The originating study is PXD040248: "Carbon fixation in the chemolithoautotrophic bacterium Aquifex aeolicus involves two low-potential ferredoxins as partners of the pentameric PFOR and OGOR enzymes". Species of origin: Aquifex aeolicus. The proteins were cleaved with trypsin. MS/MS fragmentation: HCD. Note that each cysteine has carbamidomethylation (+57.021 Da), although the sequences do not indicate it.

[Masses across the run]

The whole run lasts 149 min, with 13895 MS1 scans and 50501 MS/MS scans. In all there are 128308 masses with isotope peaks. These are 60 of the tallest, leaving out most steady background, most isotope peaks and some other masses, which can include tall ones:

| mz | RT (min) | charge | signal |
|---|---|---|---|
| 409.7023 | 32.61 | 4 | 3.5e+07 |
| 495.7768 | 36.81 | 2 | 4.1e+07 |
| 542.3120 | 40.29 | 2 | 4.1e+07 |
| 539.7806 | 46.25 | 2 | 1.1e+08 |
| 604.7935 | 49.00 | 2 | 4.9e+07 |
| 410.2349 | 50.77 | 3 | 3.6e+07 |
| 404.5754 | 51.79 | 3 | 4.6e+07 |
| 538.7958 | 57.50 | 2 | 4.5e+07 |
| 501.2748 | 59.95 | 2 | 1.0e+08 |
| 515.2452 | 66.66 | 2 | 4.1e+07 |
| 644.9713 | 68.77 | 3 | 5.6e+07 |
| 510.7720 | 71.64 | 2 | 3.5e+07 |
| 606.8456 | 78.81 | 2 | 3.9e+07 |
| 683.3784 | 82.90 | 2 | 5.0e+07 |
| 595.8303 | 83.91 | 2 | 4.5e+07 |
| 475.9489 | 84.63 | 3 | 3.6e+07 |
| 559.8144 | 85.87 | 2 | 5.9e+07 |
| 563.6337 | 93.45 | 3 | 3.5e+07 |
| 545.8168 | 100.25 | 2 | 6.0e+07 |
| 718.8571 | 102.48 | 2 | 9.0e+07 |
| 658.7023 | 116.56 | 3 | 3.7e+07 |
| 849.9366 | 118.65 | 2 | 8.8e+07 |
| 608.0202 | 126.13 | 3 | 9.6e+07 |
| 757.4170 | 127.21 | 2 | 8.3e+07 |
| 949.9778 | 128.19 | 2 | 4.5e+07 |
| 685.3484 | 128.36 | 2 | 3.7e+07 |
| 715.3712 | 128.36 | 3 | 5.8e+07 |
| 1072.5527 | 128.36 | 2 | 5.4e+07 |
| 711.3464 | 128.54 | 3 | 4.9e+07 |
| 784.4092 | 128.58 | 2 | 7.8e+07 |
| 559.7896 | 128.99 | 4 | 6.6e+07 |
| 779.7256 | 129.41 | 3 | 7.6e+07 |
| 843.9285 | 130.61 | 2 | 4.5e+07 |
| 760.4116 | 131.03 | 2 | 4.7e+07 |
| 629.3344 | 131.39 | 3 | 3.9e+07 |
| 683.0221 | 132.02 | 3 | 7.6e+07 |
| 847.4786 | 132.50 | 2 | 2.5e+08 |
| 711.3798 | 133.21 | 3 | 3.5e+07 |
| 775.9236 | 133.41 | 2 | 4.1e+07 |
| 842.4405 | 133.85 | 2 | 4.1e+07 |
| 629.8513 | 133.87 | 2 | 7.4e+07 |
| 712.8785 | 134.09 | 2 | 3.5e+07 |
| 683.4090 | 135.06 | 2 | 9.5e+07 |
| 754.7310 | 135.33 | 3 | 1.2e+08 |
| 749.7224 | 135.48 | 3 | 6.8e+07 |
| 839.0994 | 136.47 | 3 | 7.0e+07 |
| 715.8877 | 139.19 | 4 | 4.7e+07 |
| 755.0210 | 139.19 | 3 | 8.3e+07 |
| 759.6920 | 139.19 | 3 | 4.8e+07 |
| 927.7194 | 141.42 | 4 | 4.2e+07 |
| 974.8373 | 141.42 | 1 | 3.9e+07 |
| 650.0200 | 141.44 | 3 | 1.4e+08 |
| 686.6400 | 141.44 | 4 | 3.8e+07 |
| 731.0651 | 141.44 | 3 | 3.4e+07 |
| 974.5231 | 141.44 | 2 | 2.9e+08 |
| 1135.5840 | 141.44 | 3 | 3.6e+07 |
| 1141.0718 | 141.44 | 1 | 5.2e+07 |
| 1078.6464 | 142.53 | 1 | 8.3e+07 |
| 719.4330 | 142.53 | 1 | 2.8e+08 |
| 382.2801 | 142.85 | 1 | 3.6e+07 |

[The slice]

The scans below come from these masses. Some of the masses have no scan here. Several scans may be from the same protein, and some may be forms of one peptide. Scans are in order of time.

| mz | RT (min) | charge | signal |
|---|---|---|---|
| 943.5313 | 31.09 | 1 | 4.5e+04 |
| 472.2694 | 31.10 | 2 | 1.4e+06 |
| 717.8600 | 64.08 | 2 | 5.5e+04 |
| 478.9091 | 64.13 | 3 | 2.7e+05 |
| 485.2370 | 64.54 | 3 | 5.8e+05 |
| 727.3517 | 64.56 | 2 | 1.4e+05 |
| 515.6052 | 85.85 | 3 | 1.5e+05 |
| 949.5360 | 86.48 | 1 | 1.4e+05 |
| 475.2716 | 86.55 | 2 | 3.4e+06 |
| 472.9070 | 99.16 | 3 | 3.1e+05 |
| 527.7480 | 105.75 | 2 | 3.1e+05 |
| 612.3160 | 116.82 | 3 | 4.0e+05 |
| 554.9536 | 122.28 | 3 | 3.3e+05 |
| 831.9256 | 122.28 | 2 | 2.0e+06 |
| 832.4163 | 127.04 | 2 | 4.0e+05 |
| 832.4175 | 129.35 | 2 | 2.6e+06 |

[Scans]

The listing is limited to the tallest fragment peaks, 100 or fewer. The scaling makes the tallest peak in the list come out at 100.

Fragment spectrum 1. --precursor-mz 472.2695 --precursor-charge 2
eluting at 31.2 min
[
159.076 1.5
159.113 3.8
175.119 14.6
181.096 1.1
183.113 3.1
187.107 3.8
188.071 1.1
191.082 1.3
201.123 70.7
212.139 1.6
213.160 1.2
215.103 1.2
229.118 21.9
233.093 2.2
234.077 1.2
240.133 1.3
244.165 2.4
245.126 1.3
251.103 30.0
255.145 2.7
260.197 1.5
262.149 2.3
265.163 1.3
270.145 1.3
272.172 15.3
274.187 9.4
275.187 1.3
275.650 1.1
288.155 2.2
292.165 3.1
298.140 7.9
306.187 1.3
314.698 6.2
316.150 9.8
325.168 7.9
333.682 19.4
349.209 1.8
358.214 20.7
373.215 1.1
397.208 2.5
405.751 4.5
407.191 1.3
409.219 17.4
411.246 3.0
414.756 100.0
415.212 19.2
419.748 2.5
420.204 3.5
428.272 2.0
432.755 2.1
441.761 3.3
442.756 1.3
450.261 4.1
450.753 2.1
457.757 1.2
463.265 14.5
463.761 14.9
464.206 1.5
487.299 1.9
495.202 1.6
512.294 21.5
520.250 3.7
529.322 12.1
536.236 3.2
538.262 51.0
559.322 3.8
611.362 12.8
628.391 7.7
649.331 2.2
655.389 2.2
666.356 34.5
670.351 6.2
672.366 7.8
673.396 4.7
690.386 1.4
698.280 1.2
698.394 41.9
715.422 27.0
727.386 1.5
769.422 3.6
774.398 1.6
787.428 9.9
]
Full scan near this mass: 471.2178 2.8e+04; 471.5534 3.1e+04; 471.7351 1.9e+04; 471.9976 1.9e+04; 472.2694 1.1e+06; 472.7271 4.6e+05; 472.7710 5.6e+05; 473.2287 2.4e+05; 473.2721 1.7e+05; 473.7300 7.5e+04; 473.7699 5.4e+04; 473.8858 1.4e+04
Likeliest peptide: DLSVTRPR 99%
From: Methionine--tRNA ligase (metG, O67298)
Marked peaks:
159.113	internal SV-CO
175.119	y1
187.107	internal SV
201.123	a2
229.118	b2
255.145	y2-NH3
265.163	y4^2+
272.172	y2
288.155	a3
298.140	b3-H2O
306.187	y5-NH3^2+
314.698	y5^2+
316.150	b3
349.209	y6-H2O^2+
358.214	y6^2+
397.208	b4-H2O
405.751	y7-H2O^2+
411.246	y3-NH3
414.756	y7^2+
428.272	y3
463.265	precursor-H2O^2+
463.761	precursor-NH3^2+
512.294	y4-NH3
529.322	y4
611.362	y5-NH3
628.391	y5
672.366	b6
698.394	y6-NH3
715.422	y6
769.422	b7
Further peaks fit a co-eluting peptide: DYKEFSR (2+, m/z 472.73): y2 262.149, b3 407.191, y3 409.219, b4 536.236, y4 538.262, y5 666.356

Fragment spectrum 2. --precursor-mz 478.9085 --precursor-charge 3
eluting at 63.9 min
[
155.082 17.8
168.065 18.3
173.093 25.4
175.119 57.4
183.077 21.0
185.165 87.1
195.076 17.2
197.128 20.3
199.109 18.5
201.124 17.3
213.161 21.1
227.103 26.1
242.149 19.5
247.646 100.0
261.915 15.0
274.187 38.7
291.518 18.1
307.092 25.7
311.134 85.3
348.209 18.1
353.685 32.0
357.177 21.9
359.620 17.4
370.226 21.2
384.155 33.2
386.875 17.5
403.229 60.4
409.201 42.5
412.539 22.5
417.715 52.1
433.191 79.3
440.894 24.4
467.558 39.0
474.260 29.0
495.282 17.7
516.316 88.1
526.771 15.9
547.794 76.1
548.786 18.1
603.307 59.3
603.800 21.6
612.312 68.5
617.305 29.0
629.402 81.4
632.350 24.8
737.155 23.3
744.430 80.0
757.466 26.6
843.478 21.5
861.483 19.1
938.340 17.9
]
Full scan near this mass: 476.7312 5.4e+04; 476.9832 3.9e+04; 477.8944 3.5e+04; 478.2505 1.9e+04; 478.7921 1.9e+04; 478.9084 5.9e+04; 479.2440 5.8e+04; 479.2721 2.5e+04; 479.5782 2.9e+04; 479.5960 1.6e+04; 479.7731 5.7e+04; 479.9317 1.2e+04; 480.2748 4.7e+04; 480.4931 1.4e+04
Likeliest peptide: NPEFIQPDYRR 99%
From: Methionine--tRNA ligase (metG, O67298)
Marked peaks:
175.119	y1
195.076	b2-NH3
247.646	y3^2+
353.685	y5^2+
409.201	y6-NH3^2+
417.715	y6^2+
440.894	y10^3+
474.260	y7^2+
547.794	y8^2+
603.307	y9-H2O^2+
603.800	y9-NH3^2+
612.312	y9^2+

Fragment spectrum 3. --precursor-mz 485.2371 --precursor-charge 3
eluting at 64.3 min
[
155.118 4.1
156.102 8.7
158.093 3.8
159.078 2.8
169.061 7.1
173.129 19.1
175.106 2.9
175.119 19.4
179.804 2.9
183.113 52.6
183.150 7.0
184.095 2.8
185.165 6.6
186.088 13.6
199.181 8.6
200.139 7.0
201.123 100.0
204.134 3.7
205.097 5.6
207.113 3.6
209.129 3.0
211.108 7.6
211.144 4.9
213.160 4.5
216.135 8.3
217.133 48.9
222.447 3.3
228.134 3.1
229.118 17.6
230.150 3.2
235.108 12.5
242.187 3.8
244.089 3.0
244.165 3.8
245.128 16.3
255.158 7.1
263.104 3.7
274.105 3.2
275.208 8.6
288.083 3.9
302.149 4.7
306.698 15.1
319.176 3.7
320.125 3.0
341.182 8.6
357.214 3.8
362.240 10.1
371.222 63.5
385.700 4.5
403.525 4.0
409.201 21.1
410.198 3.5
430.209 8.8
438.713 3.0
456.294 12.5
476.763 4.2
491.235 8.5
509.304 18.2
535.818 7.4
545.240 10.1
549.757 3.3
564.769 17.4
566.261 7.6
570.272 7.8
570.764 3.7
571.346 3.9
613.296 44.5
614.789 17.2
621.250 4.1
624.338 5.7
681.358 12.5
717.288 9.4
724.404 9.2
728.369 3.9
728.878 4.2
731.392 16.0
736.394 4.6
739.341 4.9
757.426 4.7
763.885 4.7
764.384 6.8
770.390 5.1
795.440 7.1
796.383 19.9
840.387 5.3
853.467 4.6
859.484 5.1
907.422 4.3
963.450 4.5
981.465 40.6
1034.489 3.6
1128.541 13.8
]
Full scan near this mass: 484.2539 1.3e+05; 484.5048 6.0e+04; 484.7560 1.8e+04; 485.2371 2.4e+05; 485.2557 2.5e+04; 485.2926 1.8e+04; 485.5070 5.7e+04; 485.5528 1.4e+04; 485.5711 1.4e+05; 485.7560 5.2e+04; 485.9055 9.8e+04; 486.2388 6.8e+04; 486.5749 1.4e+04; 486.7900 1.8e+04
Likeliest peptide: EVPFGQDGDFSKK 99%
From: Methionine--tRNA ligase (metG, O67298)
Marked peaks:
201.123	a2
211.108	b2-H2O
229.118	b2
255.158	y4^2+
275.208	y2
288.083	internal DGD
302.149	internal PFG
320.125	internal GDF
341.182	y6^2+
362.240	y3
409.201	y11^3+
430.209	internal PFGQ
491.235	y9^2+
509.304	y4
564.769	y10^2+
613.296	y11^2+
624.338	y5
681.358	y6
796.383	y7
907.422	y8-NH3
963.450	y9-H2O
981.465	y9
1128.541	y10

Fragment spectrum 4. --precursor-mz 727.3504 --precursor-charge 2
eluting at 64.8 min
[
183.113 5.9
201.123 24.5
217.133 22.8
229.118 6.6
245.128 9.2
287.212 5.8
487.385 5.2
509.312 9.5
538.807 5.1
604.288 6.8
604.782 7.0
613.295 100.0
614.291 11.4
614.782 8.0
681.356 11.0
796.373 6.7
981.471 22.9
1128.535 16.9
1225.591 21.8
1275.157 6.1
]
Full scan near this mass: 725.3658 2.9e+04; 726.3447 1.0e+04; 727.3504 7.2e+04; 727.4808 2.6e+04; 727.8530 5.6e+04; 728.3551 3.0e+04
The same neutral mass as scan 3, at another charge and at about the same time. The peaks in common include that scan's b2, y4, y6, y7, y9, y10 and y11^2+.
Likeliest peptide: EVPFGQDGDFSKK 99%
From: Methionine--tRNA ligase (metG, O67298)
Marked peaks:
201.123	a2
217.133	internal PF-CO
229.118	b2
245.128	internal PF
509.312	y4
604.288	y11-H2O^2+
604.782	y11-NH3^2+
613.295	y11^2+
681.356	y6
796.373	y7
981.471	y9
1128.535	y10
1225.591	y11

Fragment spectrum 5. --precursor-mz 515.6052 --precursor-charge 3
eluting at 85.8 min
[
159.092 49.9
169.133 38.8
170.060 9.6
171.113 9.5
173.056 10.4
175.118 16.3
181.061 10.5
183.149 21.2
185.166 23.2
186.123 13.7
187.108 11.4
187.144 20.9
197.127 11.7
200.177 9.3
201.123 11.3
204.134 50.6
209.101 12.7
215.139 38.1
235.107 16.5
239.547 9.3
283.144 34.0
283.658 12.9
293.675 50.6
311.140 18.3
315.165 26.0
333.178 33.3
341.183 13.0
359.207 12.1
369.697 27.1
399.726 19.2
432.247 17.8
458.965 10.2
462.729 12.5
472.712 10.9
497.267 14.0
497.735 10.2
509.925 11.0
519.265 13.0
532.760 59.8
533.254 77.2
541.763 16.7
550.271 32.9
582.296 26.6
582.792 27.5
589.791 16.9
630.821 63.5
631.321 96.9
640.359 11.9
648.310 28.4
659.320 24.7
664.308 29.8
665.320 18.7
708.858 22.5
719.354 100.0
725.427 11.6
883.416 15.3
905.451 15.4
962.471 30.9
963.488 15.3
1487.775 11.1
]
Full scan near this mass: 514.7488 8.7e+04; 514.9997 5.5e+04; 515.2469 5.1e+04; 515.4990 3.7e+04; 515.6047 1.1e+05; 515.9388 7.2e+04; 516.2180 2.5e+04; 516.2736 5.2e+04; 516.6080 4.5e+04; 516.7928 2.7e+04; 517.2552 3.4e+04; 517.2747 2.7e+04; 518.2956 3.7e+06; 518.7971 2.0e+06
Likeliest peptide: KVFAHGWWTVEGK 99%
From: Methionine--tRNA ligase (metG, O67298)
Marked peaks:
159.092	W immonium
186.123	y2-H2O
187.108	y2-NH3
200.177	a2
204.134	y2
283.658	b5-NH3^2+
315.165	y3-H2O
333.178	y3
432.247	y4
509.925	precursor-NH3^3+
541.763	y9-NH3^2+
550.271	y9^2+
640.359	b6
659.320	y11^2+
708.858	y12^2+
905.451	y7
962.471	y8

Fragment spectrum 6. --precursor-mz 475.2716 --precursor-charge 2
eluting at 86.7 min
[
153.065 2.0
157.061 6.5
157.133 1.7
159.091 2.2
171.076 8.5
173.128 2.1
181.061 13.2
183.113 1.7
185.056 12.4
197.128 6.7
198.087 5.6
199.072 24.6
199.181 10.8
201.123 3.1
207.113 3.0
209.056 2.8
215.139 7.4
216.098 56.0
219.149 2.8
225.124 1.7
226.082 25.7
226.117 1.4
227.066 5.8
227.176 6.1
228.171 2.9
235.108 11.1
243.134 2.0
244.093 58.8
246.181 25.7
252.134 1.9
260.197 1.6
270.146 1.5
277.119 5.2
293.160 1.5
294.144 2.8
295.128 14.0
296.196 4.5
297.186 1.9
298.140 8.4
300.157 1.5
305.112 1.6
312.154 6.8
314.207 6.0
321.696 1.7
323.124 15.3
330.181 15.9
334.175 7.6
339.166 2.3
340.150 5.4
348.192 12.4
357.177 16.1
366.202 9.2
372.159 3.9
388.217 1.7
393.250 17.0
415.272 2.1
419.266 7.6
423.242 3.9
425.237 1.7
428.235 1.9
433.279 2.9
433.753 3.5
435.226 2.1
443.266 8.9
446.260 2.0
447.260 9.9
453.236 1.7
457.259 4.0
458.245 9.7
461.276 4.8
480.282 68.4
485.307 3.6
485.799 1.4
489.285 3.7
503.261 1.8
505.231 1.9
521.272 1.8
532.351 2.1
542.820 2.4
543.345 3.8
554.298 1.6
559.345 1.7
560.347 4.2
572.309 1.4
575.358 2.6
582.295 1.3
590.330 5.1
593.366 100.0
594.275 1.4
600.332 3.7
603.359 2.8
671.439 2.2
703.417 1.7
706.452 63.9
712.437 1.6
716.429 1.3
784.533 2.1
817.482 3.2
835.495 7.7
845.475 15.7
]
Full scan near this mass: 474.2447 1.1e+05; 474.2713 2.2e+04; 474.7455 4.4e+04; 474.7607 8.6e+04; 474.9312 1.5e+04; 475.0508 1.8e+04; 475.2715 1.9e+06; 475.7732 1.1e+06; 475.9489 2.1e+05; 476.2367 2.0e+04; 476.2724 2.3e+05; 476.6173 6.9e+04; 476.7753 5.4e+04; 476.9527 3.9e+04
Likeliest peptide: NEIISFVK 99%
From: Methionine--tRNA ligase (metG, O67298)
Marked peaks:
173.128	internal IS-CO
183.113	internal IS-H2O
199.181	internal II-CO
201.123	internal IS
207.113	internal SF-CO
215.139	internal EI-CO
216.098	a2
225.124	internal EI-H2O
226.082	b2-H2O
227.066	b2-NH3
227.176	internal II
228.171	y2-H2O
235.108	internal SF
243.134	internal EI
244.093	b2
246.181	y2
296.196	internal IIS-H2O
297.186	y5^2+
314.207	internal IIS
330.181	internal ISF-H2O
334.175	internal SFV
339.166	b3-H2O
340.150	b3-NH3
348.192	internal ISF
357.177	b3
393.250	y3
447.260	internal ISFV
453.236	b4-NH3
461.276	internal IISF
480.282	y4
575.358	y5-H2O
593.366	y5
706.452	y6
817.482	y7-H2O
835.495	y7

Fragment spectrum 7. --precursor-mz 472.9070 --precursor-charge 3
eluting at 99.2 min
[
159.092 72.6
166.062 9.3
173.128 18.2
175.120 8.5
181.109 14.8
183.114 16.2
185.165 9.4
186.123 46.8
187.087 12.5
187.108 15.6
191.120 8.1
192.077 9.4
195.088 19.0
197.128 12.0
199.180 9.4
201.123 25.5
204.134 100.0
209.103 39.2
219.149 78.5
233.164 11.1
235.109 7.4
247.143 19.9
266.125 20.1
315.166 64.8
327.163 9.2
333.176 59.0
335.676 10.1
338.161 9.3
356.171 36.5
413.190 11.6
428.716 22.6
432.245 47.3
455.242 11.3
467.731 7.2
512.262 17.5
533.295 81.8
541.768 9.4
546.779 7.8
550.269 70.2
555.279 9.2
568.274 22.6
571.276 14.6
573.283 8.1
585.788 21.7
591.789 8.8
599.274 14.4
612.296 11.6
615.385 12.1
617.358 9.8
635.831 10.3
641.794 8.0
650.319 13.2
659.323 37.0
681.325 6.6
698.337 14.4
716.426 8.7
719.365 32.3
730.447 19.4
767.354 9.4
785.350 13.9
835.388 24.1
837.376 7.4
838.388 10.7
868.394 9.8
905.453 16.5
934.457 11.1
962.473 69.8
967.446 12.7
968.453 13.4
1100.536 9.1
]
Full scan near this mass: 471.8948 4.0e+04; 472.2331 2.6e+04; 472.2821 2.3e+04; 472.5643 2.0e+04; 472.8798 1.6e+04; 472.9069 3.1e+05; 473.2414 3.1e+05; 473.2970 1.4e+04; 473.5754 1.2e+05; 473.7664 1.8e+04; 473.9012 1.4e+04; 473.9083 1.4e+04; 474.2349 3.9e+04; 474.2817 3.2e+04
Relative to scan 5, the neutral mass is about 128.09 Da lighter. Recurring here: scan 5's y2, y3, y4, y7, y8, y9^2+ and y11^2+. Moved by the same mass: that scan's b6 to 512.262 (b5 here).
Likeliest peptide: VFAHGWWTVEGK 99%
From: Methionine--tRNA ligase (metG, O67298)
Marked peaks:
159.092	W immonium
173.128	internal TV-CO
181.109	internal AH-CO
183.114	internal TV-H2O
186.123	y2-H2O
187.108	y2-NH3
195.088	internal HG
201.123	internal TV
204.134	y2
209.103	internal AH
219.149	a2
247.143	b2
266.125	internal AHG
315.166	y3-H2O
333.176	y3
356.171	internal FAH
413.190	internal FAHG
432.245	y4
455.242	b4
512.262	b5
533.295	y5
550.269	y9^2+
573.283	internal WWTV
585.788	y10^2+
650.319	y11-H2O^2+
659.323	y11^2+
698.337	b6
719.365	y6
905.453	y7
962.473	y8
967.446	b8-H2O
968.453	b8-H2O isotope

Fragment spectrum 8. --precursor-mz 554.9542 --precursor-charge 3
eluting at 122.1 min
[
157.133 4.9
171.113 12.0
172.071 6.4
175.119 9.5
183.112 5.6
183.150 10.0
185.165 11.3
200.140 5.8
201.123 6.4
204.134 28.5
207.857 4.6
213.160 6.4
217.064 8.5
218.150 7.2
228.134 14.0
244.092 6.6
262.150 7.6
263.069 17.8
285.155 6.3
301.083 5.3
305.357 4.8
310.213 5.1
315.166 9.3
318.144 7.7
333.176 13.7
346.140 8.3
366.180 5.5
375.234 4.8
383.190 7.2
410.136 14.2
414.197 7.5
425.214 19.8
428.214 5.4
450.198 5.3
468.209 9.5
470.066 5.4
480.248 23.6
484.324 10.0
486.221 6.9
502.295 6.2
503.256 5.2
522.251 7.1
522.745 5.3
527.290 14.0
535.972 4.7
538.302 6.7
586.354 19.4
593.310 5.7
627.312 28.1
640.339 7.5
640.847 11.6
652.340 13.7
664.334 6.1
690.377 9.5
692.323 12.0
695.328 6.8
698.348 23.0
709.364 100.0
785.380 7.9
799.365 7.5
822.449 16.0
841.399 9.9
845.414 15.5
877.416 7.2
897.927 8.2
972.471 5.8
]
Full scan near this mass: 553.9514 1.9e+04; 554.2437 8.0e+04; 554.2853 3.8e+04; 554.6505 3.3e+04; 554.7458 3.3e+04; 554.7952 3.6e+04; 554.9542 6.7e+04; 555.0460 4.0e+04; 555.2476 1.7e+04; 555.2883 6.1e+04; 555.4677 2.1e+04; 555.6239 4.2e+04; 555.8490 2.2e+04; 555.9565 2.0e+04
Likeliest peptide: INGELANEIGNLYSR 99%
From: Methionine--tRNA ligase (metG, O67298)
Marked peaks:
175.119	y1
200.140	a2
228.134	b2
262.150	y2
285.155	b3
414.197	b4
425.214	y3
428.214	internal ELAN
538.302	y4
652.340	y5
695.328	b7-NH3
709.364	y6
822.449	y7
841.399	b8

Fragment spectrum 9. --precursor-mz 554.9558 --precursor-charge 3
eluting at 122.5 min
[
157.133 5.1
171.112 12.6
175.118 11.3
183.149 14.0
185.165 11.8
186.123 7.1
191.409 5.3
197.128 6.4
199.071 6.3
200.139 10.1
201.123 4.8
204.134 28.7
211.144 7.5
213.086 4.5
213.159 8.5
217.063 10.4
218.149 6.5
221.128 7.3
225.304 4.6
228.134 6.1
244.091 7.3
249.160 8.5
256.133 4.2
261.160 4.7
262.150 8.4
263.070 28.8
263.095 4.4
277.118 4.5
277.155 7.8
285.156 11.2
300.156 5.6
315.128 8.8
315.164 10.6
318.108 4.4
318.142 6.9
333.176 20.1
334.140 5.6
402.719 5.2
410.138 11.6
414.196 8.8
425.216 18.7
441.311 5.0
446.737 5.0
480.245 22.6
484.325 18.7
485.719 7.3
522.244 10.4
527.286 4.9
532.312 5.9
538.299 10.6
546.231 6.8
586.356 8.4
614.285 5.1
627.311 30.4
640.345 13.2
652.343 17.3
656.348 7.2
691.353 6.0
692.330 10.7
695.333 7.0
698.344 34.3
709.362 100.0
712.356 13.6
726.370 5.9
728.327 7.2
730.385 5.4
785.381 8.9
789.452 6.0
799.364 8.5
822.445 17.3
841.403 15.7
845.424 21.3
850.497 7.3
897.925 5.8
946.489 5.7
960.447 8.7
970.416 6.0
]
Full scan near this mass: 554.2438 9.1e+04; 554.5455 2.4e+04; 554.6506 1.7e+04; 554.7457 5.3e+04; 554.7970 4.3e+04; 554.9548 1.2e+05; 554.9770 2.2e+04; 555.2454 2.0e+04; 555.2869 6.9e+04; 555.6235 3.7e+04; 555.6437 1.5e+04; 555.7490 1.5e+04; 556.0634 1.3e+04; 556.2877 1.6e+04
Same precursor as scan 8 and at about the same time. Recurring here: that scan's b8, y1, y2, y3, y4, y5, y6 and y7.
Likeliest peptide: INGELANEIGNLYSR 99%
From: Methionine--tRNA ligase (metG, O67298)
Marked peaks:
175.118	y1
200.139	a2
228.134	b2
262.150	y2
285.156	b3
300.156	internal GEL
315.128	internal ANE
402.719	y7-H2O^2+
414.196	b4
425.216	y3
527.286	b5
538.299	y4
652.343	y5
691.353	y6-H2O
692.330	y6-NH3
695.333	b7-NH3
709.362	y6
712.356	b7
822.445	y7
841.403	b8

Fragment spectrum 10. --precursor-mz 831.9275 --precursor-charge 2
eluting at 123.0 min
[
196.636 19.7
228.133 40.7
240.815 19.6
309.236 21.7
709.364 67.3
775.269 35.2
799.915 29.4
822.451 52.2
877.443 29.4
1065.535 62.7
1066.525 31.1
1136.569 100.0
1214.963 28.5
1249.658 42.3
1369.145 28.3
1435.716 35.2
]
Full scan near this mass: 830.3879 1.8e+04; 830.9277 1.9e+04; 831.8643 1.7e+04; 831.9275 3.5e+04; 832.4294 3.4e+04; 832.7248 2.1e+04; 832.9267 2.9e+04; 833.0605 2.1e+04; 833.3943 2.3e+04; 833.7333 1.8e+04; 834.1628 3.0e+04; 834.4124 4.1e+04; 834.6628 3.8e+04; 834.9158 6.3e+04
Same neutral mass as scan 8, in a different charge state. The peaks in common include scan 8's b2, y6 and y7.
Likeliest peptide: INGELANEIGNLYSR 90%
From: Methionine--tRNA ligase (metG, O67298)
Marked peaks:
228.133	b2
709.364	y6
822.451	y7
1065.535	y9
1136.569	y10
1249.658	y11
1435.716	y13

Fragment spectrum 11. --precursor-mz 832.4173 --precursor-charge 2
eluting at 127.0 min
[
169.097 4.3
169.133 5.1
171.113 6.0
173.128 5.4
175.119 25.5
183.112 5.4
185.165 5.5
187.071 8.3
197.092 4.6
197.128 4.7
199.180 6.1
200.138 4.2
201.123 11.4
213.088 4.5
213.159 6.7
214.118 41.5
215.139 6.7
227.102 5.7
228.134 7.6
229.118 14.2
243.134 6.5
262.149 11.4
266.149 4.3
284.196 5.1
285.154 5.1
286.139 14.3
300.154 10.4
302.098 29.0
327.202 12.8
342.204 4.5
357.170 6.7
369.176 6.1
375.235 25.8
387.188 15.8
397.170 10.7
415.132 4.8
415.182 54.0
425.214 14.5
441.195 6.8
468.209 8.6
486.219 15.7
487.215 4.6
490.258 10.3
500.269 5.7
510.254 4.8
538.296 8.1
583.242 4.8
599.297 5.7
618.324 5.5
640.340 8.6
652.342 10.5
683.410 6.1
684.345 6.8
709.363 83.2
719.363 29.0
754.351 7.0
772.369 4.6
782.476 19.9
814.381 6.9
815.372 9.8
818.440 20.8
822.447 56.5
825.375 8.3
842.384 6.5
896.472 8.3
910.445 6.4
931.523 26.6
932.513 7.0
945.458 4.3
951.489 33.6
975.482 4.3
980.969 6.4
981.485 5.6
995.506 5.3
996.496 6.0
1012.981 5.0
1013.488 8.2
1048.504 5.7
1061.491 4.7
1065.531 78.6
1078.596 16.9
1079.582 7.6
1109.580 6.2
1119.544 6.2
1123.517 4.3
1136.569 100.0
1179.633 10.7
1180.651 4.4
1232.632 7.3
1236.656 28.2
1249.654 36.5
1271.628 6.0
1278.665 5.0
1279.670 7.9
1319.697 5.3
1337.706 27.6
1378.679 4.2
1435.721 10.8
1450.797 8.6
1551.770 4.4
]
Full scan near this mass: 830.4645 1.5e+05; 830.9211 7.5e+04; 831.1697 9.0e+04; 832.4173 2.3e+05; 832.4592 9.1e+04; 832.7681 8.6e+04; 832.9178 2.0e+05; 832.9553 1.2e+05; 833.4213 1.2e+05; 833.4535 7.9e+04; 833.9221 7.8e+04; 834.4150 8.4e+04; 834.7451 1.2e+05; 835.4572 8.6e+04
Compared with scan 9, the neutral mass is about 0.97 Da heavier. Shared peaks include scan 9's y1, y2, y3, y4, y5, y6 and y7. Shifted by that mass: that scan's b3 to 286.139, b8 to 842.384.
Likeliest peptide: IN(deam)GELANEIGNLYSR 98%
From: Methionine--tRNA ligase (metG, O67298)
Marked peaks:
171.113	internal IG
175.119	y1
187.071	internal GE
200.138	internal NL-CO
201.123	a2
215.139	internal EL-CO
228.134	internal NL
229.118	b2
243.134	internal EL
262.149	y2
285.154	internal IGN
286.139	b3
300.154	internal GEL
302.098	internal N(deam)GE
387.188	a4
397.170	b4-H2O
415.182	b4
425.214	y3
510.254	b5-H2O
538.296	y4
599.297	b6
652.342	y5
709.363	y6
822.447	y7
842.384	b8
951.489	y8
1048.504	y9-NH3
1065.531	y9
1119.544	y10-NH3
1136.569	y10
1232.632	y11-NH3
1249.654	y11
1435.721	y13

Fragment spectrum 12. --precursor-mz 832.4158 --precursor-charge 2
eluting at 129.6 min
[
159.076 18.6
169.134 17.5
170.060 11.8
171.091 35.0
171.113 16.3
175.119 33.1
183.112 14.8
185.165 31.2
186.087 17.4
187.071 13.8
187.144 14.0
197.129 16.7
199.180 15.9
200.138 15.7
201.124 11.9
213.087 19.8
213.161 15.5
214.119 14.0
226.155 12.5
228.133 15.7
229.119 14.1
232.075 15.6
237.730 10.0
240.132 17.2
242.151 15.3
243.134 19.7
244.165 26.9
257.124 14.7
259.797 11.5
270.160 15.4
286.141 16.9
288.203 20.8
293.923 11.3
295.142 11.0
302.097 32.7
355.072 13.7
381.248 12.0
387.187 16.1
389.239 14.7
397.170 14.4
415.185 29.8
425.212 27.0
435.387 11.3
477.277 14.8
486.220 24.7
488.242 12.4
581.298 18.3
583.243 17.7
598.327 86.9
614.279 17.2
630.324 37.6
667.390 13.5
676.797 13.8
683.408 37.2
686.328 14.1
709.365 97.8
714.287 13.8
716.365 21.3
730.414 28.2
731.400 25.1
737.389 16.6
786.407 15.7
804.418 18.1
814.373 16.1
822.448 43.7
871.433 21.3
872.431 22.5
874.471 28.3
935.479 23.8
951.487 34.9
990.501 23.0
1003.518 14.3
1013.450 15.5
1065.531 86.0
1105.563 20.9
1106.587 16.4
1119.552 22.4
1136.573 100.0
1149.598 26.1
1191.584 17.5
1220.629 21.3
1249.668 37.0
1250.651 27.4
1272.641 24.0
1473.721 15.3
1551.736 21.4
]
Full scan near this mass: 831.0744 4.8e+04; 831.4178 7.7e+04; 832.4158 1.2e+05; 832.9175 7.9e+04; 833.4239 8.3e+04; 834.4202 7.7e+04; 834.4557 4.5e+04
The same precursor as scan 11, but 3 min later. Recurring here: that scan's y1, y3, y6, y7, y8, y9, y10 and y11.
Likeliest peptide: IN(deam)GELANEIGNLYSR 98%
From: Methionine--tRNA ligase (metG, O67298)
Marked peaks:
175.119	y1
201.124	a2
229.119	b2
286.141	b3
302.097	internal N(deam)GE
387.187	a4
397.170	b4-H2O
415.185	b4
425.212	y3
581.298	b6-H2O
709.365	y6
822.448	y7
951.487	y8
1065.531	y9
1119.552	y10-NH3
1136.573	y10
1249.668	y11

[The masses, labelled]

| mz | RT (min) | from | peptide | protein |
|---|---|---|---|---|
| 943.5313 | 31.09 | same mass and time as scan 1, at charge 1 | DLSVTRPR | metG |
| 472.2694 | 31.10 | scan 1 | DLSVTRPR | metG |
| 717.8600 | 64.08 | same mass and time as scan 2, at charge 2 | NPEFIQPDYRR | metG |
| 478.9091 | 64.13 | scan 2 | NPEFIQPDYRR | metG |
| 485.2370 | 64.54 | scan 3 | EVPFGQDGDFSKK | metG |
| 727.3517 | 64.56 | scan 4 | EVPFGQDGDFSKK | metG |
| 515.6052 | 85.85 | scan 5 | KVFAHGWWTVEGK | metG |
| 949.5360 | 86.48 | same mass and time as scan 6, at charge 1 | NEIISFVK | metG |
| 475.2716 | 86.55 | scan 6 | NEIISFVK | metG |
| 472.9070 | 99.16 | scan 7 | VFAHGWWTVEGK | metG |
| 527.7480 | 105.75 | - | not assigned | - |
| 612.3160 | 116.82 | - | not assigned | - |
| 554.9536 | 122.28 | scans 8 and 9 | INGELANEIGNLYSR | metG |
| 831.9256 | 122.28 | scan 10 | INGELANEIGNLYSR | metG |
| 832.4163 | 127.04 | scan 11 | IN(deam)GELANEIGNLYSR | metG |
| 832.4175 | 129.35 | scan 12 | IN(deam)GELANEIGNLYSR | metG |

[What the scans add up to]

- Scans 1, 2, 3, 4, 5, 6, 7, 8, 9, 10, 11 and 12: 7 peptides of Methionine--tRNA ligase (metG, O67298). These scans cover residues 180-198, 203-210, 282-294, 325-337 and 343-357 of its 497 residues.